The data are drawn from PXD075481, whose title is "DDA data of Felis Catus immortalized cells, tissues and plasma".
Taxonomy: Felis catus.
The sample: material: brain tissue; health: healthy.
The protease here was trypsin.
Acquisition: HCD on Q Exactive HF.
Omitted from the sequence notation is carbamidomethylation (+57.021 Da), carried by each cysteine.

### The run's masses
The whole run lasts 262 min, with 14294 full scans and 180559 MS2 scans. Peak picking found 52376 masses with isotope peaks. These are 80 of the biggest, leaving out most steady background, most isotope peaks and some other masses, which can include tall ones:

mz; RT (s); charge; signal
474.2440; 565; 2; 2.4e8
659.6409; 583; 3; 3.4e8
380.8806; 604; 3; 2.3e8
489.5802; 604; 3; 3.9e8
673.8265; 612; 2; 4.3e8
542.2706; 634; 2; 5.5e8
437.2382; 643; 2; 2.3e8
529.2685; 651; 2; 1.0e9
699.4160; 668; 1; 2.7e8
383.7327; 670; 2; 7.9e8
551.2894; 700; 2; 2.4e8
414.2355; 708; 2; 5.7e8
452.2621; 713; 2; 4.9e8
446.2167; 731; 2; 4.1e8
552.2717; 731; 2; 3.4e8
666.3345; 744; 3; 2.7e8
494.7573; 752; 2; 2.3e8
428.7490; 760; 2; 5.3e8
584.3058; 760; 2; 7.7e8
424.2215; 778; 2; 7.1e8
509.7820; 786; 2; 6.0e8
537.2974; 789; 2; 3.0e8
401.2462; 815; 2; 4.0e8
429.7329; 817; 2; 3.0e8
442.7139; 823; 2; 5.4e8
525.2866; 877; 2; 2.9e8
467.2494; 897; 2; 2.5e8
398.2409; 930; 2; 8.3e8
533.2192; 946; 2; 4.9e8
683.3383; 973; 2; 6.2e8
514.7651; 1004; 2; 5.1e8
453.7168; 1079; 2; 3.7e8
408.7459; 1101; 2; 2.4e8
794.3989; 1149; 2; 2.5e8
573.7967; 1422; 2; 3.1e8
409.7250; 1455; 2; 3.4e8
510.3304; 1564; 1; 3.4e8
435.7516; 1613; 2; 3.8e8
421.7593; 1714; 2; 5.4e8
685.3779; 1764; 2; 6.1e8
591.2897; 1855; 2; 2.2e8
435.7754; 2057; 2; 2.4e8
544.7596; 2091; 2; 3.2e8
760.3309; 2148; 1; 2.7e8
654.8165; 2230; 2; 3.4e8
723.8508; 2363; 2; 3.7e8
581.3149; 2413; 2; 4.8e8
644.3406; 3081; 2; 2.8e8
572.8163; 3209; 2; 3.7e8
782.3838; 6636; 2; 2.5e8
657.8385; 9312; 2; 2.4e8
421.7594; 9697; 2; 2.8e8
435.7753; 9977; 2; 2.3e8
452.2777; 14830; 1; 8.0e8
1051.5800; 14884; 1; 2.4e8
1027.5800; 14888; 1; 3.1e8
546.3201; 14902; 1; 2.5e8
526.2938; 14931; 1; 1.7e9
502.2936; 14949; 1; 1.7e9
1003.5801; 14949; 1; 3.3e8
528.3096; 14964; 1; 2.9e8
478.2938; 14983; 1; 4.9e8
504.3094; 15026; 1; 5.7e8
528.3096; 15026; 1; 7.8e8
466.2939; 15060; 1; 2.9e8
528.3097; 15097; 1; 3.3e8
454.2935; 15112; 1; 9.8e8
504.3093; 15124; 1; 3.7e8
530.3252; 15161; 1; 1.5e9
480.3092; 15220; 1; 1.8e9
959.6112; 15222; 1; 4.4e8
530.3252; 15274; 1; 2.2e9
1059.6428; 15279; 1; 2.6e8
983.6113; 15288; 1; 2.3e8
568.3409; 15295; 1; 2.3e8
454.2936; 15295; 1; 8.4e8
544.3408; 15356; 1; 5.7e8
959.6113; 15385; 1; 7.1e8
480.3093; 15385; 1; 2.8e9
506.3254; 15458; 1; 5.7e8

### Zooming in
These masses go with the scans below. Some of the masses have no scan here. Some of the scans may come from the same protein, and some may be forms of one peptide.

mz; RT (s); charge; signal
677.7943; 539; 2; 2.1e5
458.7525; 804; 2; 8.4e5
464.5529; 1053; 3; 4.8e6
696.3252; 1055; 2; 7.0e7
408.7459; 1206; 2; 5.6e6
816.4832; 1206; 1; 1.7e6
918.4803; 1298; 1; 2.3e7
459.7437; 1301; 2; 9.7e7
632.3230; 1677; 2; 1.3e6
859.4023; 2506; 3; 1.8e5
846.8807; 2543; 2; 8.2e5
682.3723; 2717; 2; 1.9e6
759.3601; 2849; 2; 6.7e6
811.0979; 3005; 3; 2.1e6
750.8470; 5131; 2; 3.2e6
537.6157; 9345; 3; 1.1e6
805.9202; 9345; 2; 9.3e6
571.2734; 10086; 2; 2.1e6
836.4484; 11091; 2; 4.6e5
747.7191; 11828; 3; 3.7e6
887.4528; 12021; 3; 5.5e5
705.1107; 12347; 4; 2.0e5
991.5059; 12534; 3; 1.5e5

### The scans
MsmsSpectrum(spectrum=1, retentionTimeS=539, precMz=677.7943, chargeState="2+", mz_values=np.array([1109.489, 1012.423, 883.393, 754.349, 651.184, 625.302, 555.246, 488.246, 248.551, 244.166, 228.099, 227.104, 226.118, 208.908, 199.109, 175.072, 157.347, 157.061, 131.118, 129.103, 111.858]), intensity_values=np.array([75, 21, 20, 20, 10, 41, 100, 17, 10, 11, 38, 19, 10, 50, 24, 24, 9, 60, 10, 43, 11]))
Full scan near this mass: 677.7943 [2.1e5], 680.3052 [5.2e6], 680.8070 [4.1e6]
Peak assignments: y4 = 488.246; y5 = 625.302; y6 = 754.349; y7 = 883.393; y8 = 1012.423; y9 = 1109.489; y9^2+ = 555.246; b2 = 175.072; b2-H2O = 157.061; b3-H2O = 228.099; int PE-CO = 199.109; int PE = 227.104
Proposed peptide: SSAPEEEHESPR - 99%
From: Utrophin (UTRN, A0ABI7X2K6)

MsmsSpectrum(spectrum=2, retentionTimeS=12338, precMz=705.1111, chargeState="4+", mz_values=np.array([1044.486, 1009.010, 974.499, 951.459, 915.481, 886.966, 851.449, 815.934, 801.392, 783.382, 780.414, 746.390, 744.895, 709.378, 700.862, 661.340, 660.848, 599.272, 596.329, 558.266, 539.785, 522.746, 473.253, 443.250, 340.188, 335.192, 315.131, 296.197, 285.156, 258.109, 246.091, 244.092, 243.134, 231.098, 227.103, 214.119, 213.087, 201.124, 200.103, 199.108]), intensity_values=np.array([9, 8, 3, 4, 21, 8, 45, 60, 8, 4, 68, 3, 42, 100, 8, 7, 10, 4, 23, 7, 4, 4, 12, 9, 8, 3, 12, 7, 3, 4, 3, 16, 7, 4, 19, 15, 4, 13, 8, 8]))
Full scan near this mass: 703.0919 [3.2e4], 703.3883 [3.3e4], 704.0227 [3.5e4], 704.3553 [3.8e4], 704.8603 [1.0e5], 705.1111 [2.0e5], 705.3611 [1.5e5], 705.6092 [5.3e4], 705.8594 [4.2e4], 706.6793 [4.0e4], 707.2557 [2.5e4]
Peak assignments: y9^2+ = 539.785; y10^2+ = 596.329; y11^2+ = 660.848; y12^2+ = 709.378; y12^3+ = 473.253; y13^2+ = 744.895; y14^2+ = 780.414; y15^2+ = 815.934; y16^2+ = 851.449; y17^2+ = 886.966; y18^2+ = 915.481; b2 = 201.124; b4 = 443.250; b8 = 801.392; b11 = 1044.486; y5-NH3 = 661.340; y8-NH3 = 974.499; y12-NH3^2+ = 700.862; b3-H2O = 296.197; b8-H2O = 783.382; int PE-CO = 199.108; int GAA = 200.103; int ET-H2O = 213.087; int AAA = 214.119; int PE = 227.103; int ET = 231.098; int LE = 243.134; int GEG = 244.092; int EGA = 258.109; int AAAA = 285.156; int EGAG = 315.131; int PEL = 340.188
Proposed peptide: LSLETEGAGEGAAAAAPELSALEEAFRR selected as M+1 - 90%
From: Tubulin polymerization promoting protein (TPPP, A0ABI7VPM0)

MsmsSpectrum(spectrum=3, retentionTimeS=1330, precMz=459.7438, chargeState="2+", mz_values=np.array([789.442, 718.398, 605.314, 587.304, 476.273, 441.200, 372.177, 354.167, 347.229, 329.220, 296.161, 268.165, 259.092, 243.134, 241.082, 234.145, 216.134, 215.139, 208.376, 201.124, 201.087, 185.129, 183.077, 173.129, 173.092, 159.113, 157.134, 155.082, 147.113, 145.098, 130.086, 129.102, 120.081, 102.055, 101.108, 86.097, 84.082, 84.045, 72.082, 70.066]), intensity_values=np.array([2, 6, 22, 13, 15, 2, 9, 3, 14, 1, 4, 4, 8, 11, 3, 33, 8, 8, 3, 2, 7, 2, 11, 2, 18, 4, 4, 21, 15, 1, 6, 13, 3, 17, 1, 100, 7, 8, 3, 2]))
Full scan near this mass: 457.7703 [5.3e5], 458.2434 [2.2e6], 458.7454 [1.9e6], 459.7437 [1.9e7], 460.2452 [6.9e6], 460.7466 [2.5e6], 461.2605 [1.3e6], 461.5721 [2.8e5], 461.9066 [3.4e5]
Peak assignments: y1 = 147.113; y2 = 234.145; y3 = 347.229; y4 = 476.273; y5 = 605.314; y6 = 718.398; y7 = 789.442; b2 = 201.087; y1-H2O = 129.102; y1-NH3 = 130.086; y2-H2O = 216.134; y3-H2O = 329.220; y5-H2O = 587.304; b2-H2O = 183.077; b3-H2O = 296.161; a1 = 102.055; a2 = 173.092; int AL-CO = 157.134; int LS-CO = 173.129; int AL = 185.129; int LS = 201.124; int LE-CO = 215.139; int EE-H2O = 241.082; int LE = 243.134; int EE = 259.092; int LEE-H2O = 354.167; int LEE = 372.177; E-H2O immonium = 84.045; K-NH3 immonium = 84.082; L/I immonium = 86.097; K immonium = 101.108
Proposed peptide: EALEELSK - 99%
From: Tubulin polymerization promoting protein (TPPP, A0ABI7VPM0)

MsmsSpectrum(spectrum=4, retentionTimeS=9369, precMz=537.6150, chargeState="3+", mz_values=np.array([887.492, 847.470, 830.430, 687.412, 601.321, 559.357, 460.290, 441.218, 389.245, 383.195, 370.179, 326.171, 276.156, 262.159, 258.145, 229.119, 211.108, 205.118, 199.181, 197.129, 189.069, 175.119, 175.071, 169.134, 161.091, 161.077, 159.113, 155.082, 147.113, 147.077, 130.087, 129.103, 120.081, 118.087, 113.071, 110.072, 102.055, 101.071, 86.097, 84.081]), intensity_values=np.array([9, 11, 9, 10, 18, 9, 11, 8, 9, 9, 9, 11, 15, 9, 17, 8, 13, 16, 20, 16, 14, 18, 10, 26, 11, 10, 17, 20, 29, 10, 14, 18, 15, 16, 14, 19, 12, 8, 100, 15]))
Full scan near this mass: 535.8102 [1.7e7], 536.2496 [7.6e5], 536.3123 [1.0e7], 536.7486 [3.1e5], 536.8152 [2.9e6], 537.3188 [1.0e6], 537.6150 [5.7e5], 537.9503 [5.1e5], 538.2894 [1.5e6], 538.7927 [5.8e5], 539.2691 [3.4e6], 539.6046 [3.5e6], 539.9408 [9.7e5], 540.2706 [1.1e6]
Peak assignments: y1 = 147.113; y2 = 276.156; y3 = 389.245; y5 = 601.321; y8 = 830.430; y1-H2O = 129.103; y1-NH3 = 130.087; a2 = 161.091; a3 = 258.145; int PVE = 326.171; int PVEG = 383.195; K-NH3 immonium = 84.081; L/I immonium = 86.097; E immonium = 102.055
Proposed peptide: TSPVEGLPGTAPDLEK - 90%
From: Calcium-transporting ATPase (ATP2B2, A0ABI7X1I9)

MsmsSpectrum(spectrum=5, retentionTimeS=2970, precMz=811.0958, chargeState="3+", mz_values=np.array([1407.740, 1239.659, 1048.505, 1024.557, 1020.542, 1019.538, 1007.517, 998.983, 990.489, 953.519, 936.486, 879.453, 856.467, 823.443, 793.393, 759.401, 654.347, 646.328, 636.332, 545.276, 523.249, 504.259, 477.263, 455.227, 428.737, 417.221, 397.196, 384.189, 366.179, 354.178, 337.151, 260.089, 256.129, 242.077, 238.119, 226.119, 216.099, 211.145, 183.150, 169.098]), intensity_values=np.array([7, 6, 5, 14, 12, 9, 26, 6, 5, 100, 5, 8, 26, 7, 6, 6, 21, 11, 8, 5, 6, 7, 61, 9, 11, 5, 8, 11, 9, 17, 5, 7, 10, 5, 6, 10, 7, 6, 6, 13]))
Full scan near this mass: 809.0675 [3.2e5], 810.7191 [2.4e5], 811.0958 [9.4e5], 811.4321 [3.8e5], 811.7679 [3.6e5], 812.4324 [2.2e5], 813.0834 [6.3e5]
Peak assignments: none made
Proposed peptide: no confident match

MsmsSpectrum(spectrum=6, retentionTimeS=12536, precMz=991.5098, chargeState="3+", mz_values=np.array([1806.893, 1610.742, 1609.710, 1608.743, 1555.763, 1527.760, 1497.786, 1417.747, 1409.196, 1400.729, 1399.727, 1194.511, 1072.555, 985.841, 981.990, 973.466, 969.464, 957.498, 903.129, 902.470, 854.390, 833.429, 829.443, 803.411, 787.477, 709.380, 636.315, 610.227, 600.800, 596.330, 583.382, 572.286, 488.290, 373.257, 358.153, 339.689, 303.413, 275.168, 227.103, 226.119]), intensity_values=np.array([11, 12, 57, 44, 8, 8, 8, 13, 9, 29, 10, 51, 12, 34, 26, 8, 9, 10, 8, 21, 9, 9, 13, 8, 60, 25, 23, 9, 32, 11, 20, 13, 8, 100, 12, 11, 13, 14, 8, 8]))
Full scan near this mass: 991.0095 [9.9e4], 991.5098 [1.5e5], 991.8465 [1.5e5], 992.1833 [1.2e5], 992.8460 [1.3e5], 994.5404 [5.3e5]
Peak assignments: y4^2+ = 275.168; y5^2+ = 339.689; y10^2+ = 596.330; y12 = 1417.747; y12^2+ = 709.380; y22^2+ = 1072.555; b7 = 829.443; b9 = 957.498; b11^2+ = 572.286; b12^2+ = 600.800; b13^2+ = 636.315; b17 = 1555.763; b28^2+ = 1399.727; y12-NH3 = 1400.729; precursor-NH3^3+ = 985.841
Proposed peptide: RLSLETEGAGEGAAAAAPELSALEEAFRR - 90%
From: Tubulin polymerization promoting protein (TPPP, A0ABI7VPM0)

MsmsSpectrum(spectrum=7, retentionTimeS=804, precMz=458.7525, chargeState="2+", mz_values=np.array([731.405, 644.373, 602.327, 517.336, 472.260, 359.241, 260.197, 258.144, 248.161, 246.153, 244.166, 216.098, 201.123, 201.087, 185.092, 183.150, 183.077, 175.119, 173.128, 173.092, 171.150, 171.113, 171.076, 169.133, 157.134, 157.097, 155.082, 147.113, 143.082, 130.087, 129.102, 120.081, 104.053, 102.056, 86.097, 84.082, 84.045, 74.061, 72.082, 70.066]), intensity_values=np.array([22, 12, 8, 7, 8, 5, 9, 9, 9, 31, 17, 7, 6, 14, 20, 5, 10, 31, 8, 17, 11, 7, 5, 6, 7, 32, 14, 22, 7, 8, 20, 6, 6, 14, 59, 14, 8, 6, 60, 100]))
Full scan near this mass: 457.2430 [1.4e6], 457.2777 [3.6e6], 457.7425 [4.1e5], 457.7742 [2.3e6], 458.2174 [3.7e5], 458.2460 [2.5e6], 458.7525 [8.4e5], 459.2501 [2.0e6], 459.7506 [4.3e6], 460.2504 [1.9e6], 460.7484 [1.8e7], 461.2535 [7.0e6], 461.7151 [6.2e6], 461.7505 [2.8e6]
Peak assignments: y1 = 175.119; y3 = 359.241; y5 = 602.327; a1 = 74.061; Q-NH3 immonium = 84.045; L/I immonium = 86.097
Proposed peptide: TGRDQAIR - 40% / SPSGEVAIR selected as M+1 - 20%
More than one peptide fits the precursor and some of the fragments.
From: AKNA domain-containing protein (AKNA, A0ABI7X156), if the peptide is right

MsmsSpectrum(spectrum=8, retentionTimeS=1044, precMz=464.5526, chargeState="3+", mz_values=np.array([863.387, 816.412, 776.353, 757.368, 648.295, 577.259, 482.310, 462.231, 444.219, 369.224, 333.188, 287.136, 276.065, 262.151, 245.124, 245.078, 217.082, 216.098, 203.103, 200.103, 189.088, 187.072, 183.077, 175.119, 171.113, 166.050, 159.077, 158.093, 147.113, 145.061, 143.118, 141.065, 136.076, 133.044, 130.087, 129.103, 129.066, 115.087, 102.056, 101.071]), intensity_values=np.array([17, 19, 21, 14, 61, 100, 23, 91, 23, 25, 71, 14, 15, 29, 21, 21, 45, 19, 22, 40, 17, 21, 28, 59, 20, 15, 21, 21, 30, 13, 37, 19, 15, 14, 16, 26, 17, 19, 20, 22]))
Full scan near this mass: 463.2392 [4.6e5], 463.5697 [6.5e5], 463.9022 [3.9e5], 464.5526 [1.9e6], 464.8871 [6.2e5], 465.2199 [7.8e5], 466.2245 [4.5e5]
Peak assignments: y1 = 175.119; y2 = 262.151; y3 = 333.188; y4 = 462.231; y5 = 577.259; y6 = 648.295; y8 = 776.353; y9 = 863.387; b2 = 200.103; b3 = 287.136; y1-NH3 = 158.093; y2-NH3 = 245.124; y4-H2O = 444.219; b2-NH3 = 183.077; int GA = 129.066; int AS-H2O = 141.065; int SG = 145.061; int AS = 159.077; int AD = 187.072; int SE-CO = 189.088; int QS = 216.098; int SE = 217.082; int DE = 245.078; Q immonium = 101.071; E immonium = 102.056
Proposed peptide: AQSELSGAADEASR - 99%
From: ATP synthase F(1) complex subunit delta, mitochondrial (ATP5F1D, A0ABI7ZYB1)

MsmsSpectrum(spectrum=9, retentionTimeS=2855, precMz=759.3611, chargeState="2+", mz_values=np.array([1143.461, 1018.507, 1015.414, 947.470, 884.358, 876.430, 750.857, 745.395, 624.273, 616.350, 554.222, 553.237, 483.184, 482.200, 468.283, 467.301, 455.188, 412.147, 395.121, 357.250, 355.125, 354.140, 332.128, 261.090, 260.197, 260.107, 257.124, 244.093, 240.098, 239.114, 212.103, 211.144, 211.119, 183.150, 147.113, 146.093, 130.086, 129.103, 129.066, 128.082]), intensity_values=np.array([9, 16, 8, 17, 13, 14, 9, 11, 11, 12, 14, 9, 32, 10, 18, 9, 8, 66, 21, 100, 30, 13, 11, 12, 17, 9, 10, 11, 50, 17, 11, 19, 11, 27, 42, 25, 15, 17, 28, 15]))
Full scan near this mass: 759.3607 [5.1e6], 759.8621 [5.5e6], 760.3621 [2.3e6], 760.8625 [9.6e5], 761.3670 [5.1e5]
Peak assignments: y1 = 147.113; y2 = 260.197; y3 = 357.250; y5 = 616.350; y6 = 745.395; y7 = 876.430; y8 = 947.470; y9 = 1018.507; b2 = 257.124; y1-H2O = 129.103; y1-NH3 = 130.086; y4-H2O = 467.301; y4-NH3 = 468.283; b2-H2O = 239.114; b2-NH3 = 240.098; b3-H2O = 354.140; b3-NH3 = 355.125; b4-NH3 = 412.147; b5-H2O = 482.200; b5-NH3 = 483.184; b6-H2O = 553.237; b6-NH3 = 554.222; b7-H2O = 624.273; b9-H2O = 884.358; b11-H2O = 1143.461; int GA = 129.066; int PL-CO = 183.150; int PL = 211.144; int QD = 244.093; int MQ = 260.107; int ME = 261.090; int AME = 332.128
Proposed peptide: QQDGAAAMEMQPLK - 99%
From: Calcium-transporting ATPase (ATP2B2, A0ABI7X1I9)

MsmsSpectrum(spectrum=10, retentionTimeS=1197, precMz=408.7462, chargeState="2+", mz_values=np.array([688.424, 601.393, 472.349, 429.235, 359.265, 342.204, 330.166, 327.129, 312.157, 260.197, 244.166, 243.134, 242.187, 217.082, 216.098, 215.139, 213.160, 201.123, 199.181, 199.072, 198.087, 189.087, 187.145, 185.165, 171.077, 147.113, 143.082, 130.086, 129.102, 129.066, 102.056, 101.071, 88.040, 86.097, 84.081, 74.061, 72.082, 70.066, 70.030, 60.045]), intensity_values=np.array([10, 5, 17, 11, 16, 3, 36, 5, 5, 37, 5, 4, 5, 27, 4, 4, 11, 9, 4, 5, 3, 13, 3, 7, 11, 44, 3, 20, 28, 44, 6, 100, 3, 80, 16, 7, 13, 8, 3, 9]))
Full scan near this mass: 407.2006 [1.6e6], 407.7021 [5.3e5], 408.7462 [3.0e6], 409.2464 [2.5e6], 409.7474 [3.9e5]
Peak assignments: y1 = 147.113; y2 = 260.197; y3 = 359.265; y4 = 472.349; y5 = 601.393; y6 = 688.424; b2 = 129.066; b3 = 216.098; y1-H2O = 129.102; y1-NH3 = 130.086; y2-H2O = 242.187; b3-H2O = 198.087; b4-H2O = 327.129; a2 = 101.071; int IV-CO = 185.165; int SE-CO = 189.087; int SE-H2O = 199.072; int IV = 213.160; int EI-CO = 215.139; int SE = 217.082; int EI = 243.134; int SEI-H2O = 312.157; int SEI = 330.166; int EIV = 342.204; int SEIV = 429.235; S immonium = 60.045; V immonium = 72.082; K-NH3 immonium = 84.081; L/I immonium = 86.097; E immonium = 102.056
Proposed peptide: GASEIVLK - 99%
From: Calcium-transporting ATPase (ATP2B2, A0ABI7X1I9)

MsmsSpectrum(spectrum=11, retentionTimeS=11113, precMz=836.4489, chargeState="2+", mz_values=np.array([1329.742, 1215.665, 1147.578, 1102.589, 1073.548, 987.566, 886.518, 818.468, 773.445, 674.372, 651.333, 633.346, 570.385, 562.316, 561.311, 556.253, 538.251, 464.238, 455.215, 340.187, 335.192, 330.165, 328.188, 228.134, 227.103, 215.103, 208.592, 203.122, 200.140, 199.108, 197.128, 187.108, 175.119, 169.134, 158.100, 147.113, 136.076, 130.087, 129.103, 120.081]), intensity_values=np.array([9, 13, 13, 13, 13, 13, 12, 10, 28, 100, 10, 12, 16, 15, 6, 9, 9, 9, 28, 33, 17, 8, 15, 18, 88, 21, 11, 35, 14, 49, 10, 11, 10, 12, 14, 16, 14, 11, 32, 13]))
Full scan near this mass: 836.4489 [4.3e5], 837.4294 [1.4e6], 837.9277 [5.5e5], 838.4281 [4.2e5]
Peak assignments: y1 = 147.113; y3 = 335.192; y4 = 464.238; y6 = 674.372; y7 = 773.445; y8 = 886.518; y9 = 987.566; y10 = 1102.589; y11 = 1215.665; y1-H2O = 129.103; y1-NH3 = 130.087; a2 = 203.122; int LDT = 330.165; int PEL = 340.187; int PELD = 455.215
Proposed peptide: MVPELDTIVPLESTK - 99%
From: Propionyl-CoA carboxylase beta chain, mitochondrial (PCCB, A0ABI7ZI80)

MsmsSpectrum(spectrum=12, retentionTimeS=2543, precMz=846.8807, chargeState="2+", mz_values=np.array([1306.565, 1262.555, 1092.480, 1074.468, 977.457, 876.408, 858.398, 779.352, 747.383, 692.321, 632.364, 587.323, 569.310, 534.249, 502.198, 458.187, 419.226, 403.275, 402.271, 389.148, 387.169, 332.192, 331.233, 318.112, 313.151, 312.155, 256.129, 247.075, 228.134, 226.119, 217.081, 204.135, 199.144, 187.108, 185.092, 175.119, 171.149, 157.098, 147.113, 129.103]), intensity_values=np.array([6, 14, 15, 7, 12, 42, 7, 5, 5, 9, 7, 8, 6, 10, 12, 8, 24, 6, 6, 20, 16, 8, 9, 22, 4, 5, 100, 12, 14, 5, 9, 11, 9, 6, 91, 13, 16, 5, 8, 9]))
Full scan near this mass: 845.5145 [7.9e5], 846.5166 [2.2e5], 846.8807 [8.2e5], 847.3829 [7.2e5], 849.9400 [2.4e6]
Peak assignments: y1 = 175.119; y6 = 632.364; y7 = 747.383; b2 = 199.144; a2 = 171.149
Proposed peptide: VVEEDEEDDGGIVMR selected as M+1 - 75%
From: Sodium/hydrogen exchanger (SLC9A1, A0ABI7YWM6), if the peptide is right

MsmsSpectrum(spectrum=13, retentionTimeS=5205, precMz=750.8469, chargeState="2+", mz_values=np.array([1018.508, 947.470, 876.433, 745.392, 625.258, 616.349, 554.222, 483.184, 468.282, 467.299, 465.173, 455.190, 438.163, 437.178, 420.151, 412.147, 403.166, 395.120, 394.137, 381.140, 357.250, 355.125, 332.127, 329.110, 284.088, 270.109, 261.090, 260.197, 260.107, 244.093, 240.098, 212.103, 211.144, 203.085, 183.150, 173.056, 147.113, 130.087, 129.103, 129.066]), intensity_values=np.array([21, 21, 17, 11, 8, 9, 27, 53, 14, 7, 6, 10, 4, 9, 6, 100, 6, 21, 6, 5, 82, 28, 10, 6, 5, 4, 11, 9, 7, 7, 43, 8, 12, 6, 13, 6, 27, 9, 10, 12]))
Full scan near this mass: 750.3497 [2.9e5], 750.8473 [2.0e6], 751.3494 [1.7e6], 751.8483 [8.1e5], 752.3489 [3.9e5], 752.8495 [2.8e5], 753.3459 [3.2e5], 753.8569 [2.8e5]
Relative to scan 9, the neutral mass is about 17.03 Da lighter. Shared peaks include that scan's y1, y2, y3, y5, y6, y7, y8 and y9. Shifted by that mass: scan 9's b2 to 240.098.
Peak assignments: y1 = 147.113; y2 = 260.197; y3 = 357.250; y5 = 616.349; y6 = 745.392; y7 = 876.433; y8 = 947.470; y9 = 1018.508; b2 = 240.098; b3 = 355.125; b4 = 412.147; b5 = 483.184; b6 = 554.222; b7 = 625.258; y1-H2O = 129.103; y1-NH3 = 130.087; y4-H2O = 467.299; y4-NH3 = 468.282; b4-H2O = 394.137; b4-NH3 = 395.120; b5-H2O = 465.173; a2 = 212.103; a5 = 455.190; int GA = 129.066; int DG = 173.056; int PL-CO = 183.150; int AM = 203.085; int PL = 211.144; int QD = 244.093; int MQ = 260.107; int ME = 261.090; int AME = 332.127; int AAME = 403.166
Proposed peptide: (-17.03)-QQDGAAAMEMQPLK - 99%
From: Calcium-transporting ATPase (ATP2B2, A0ABI7X1I9)

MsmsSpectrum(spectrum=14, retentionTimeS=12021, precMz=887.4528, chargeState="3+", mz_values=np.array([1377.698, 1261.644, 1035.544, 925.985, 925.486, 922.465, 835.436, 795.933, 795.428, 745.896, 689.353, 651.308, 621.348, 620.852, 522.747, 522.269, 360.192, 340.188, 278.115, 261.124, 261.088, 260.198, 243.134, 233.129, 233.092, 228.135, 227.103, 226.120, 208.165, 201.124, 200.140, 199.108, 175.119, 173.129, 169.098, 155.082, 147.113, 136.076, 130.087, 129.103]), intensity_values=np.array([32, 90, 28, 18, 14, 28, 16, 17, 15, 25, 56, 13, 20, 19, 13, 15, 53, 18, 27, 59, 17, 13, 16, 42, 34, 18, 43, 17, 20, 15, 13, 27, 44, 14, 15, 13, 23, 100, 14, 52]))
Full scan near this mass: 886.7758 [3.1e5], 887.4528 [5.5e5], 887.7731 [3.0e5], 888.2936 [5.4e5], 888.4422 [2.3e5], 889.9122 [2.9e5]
Peak assignments: y1 = 175.119; y4 = 522.269; y5 = 651.308; y7 = 835.436; y8 = 922.465; y9 = 1035.544; y11 = 1261.644; b2 = 201.124; a2 = 173.129; int PEL = 340.188
Proposed peptide: LSLETEGAGEGAAAAAPELSALEEAFR - 90%
From: Tubulin polymerization promoting protein (TPPP, A0ABI7VPM0)

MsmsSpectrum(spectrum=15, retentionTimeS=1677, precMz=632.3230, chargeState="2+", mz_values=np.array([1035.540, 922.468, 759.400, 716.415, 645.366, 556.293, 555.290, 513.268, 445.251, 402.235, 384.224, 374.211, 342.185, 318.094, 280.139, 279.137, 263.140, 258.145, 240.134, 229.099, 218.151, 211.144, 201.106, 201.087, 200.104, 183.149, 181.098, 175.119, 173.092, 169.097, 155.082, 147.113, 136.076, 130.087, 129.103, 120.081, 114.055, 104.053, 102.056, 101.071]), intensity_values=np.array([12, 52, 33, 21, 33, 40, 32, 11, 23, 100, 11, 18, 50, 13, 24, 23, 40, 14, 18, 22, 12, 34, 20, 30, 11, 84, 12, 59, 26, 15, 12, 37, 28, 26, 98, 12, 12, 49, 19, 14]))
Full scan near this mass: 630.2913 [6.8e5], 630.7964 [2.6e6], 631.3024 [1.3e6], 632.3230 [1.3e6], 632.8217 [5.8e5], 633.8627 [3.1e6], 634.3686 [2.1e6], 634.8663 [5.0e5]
Peak assignments: y1 = 147.113; y2 = 218.151; y4 = 402.235; y8 = 759.400; y9 = 922.468; y10 = 1035.540; b2 = 229.099; b3 = 342.185; y1-H2O = 129.103; y1-NH3 = 130.087; y4-H2O = 384.224; y5-NH3 = 513.268; a2 = 201.106; Q immonium = 101.071; M immonium = 104.053; Y immonium = 136.076
Proposed peptide: MPIYGTAQPSAK - 99%
From: Protein-tyrosine phosphatase catalytic domain-containing protein (PALD1, A0ABI7YXG1)

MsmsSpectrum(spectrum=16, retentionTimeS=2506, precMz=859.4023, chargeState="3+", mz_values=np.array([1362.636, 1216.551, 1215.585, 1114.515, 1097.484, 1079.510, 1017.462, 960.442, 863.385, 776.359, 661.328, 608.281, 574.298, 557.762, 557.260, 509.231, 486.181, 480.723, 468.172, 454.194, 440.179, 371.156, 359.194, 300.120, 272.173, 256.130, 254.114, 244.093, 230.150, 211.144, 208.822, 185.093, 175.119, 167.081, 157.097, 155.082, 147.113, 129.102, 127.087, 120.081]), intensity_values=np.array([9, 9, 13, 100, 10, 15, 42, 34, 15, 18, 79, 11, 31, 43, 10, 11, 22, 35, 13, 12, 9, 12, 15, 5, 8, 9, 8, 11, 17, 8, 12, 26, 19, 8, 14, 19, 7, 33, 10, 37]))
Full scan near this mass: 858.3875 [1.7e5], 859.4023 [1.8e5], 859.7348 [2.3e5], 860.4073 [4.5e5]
Peak assignments: y1 = 175.119; y5 = 574.298; y6 = 661.328; y7 = 776.359; y8 = 863.385; y9 = 960.442; y9^2+ = 480.723; y10 = 1017.462; y10^2+ = 509.231; y11 = 1114.515; y11^2+ = 557.762; y12^2+ = 608.281; y13 = 1362.636; b2 = 230.150; b3 = 359.194; b11-H2O = 1097.484; int PG-CO = 127.087; int PG = 155.082; int PS-CO = 157.097; int PS-H2O = 167.081; int PS = 185.093; int PGT = 256.130; int PSD = 300.120; int PGTD = 371.156; int PGPSD = 454.194; int PGTDD = 486.181; F immonium = 120.081
Proposed peptide: TKEPSSPGTDDVFTPGPSDSPSSQR - 99%
From: Sodium/hydrogen exchanger (SLC9A1, A0ABI7YWM6)

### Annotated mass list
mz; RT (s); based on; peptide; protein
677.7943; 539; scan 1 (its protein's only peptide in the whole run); SSAPEEEHESPR; UTRN (rests on one peptide)
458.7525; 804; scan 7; TGRDQAIR (only a guess); AKNA, if the peptide is right
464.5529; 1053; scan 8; AQSELSGAADEASR; ATP5F1D
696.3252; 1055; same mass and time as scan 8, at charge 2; AQSELSGAADEASR; ATP5F1D
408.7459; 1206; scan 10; GASEIVLK; ATP2B2
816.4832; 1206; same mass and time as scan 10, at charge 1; GASEIVLK; ATP2B2
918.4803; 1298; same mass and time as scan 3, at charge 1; EALEELSK; TPPP
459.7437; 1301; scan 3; EALEELSK; TPPP
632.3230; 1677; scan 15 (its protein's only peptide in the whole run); MPIYGTAQPSAK; PALD1 (rests on one peptide)
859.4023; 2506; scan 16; TKEPSSPGTDDVFTPGPSDSPSSQR; SLC9A1
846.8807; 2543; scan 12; VVEEDEEDDGGIVMR selected as M+1 (uncertain); SLC9A1, if the peptide is right
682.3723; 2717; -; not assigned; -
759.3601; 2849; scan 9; QQDGAAAMEMQPLK; ATP2B2
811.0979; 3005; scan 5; not assigned; -
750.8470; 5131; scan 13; (-17.03)-QQDGAAAMEMQPLK; ATP2B2
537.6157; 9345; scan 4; TSPVEGLPGTAPDLEK; ATP2B2
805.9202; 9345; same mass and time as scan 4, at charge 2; TSPVEGLPGTAPDLEK; ATP2B2
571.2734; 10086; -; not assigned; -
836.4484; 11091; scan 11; MVPELDTIVPLESTK; PCCB
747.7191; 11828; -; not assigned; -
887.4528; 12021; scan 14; LSLETEGAGEGAAAAAPELSALEEAFR; TPPP
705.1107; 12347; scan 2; LSLETEGAGEGAAAAAPELSALEEAFRR selected as M+1; TPPP
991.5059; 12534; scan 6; RLSLETEGAGEGAAAAAPELSALEEAFRR; TPPP

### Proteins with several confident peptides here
- Scans 2, 3, 6 and 14: 4 peptides of Tubulin polymerization promoting protein (TPPP, A0ABI7VPM0). These scans cover residues 55-83 and 144-151 of its 245 residues.
- Scans 4, 9, 10 and 13: 3 peptides of Calcium-transporting ATPase (ATP2B2, A0ABI7X1I9). These scans cover residues 62-77, 350-363 and 626-633 of its 1243 residues.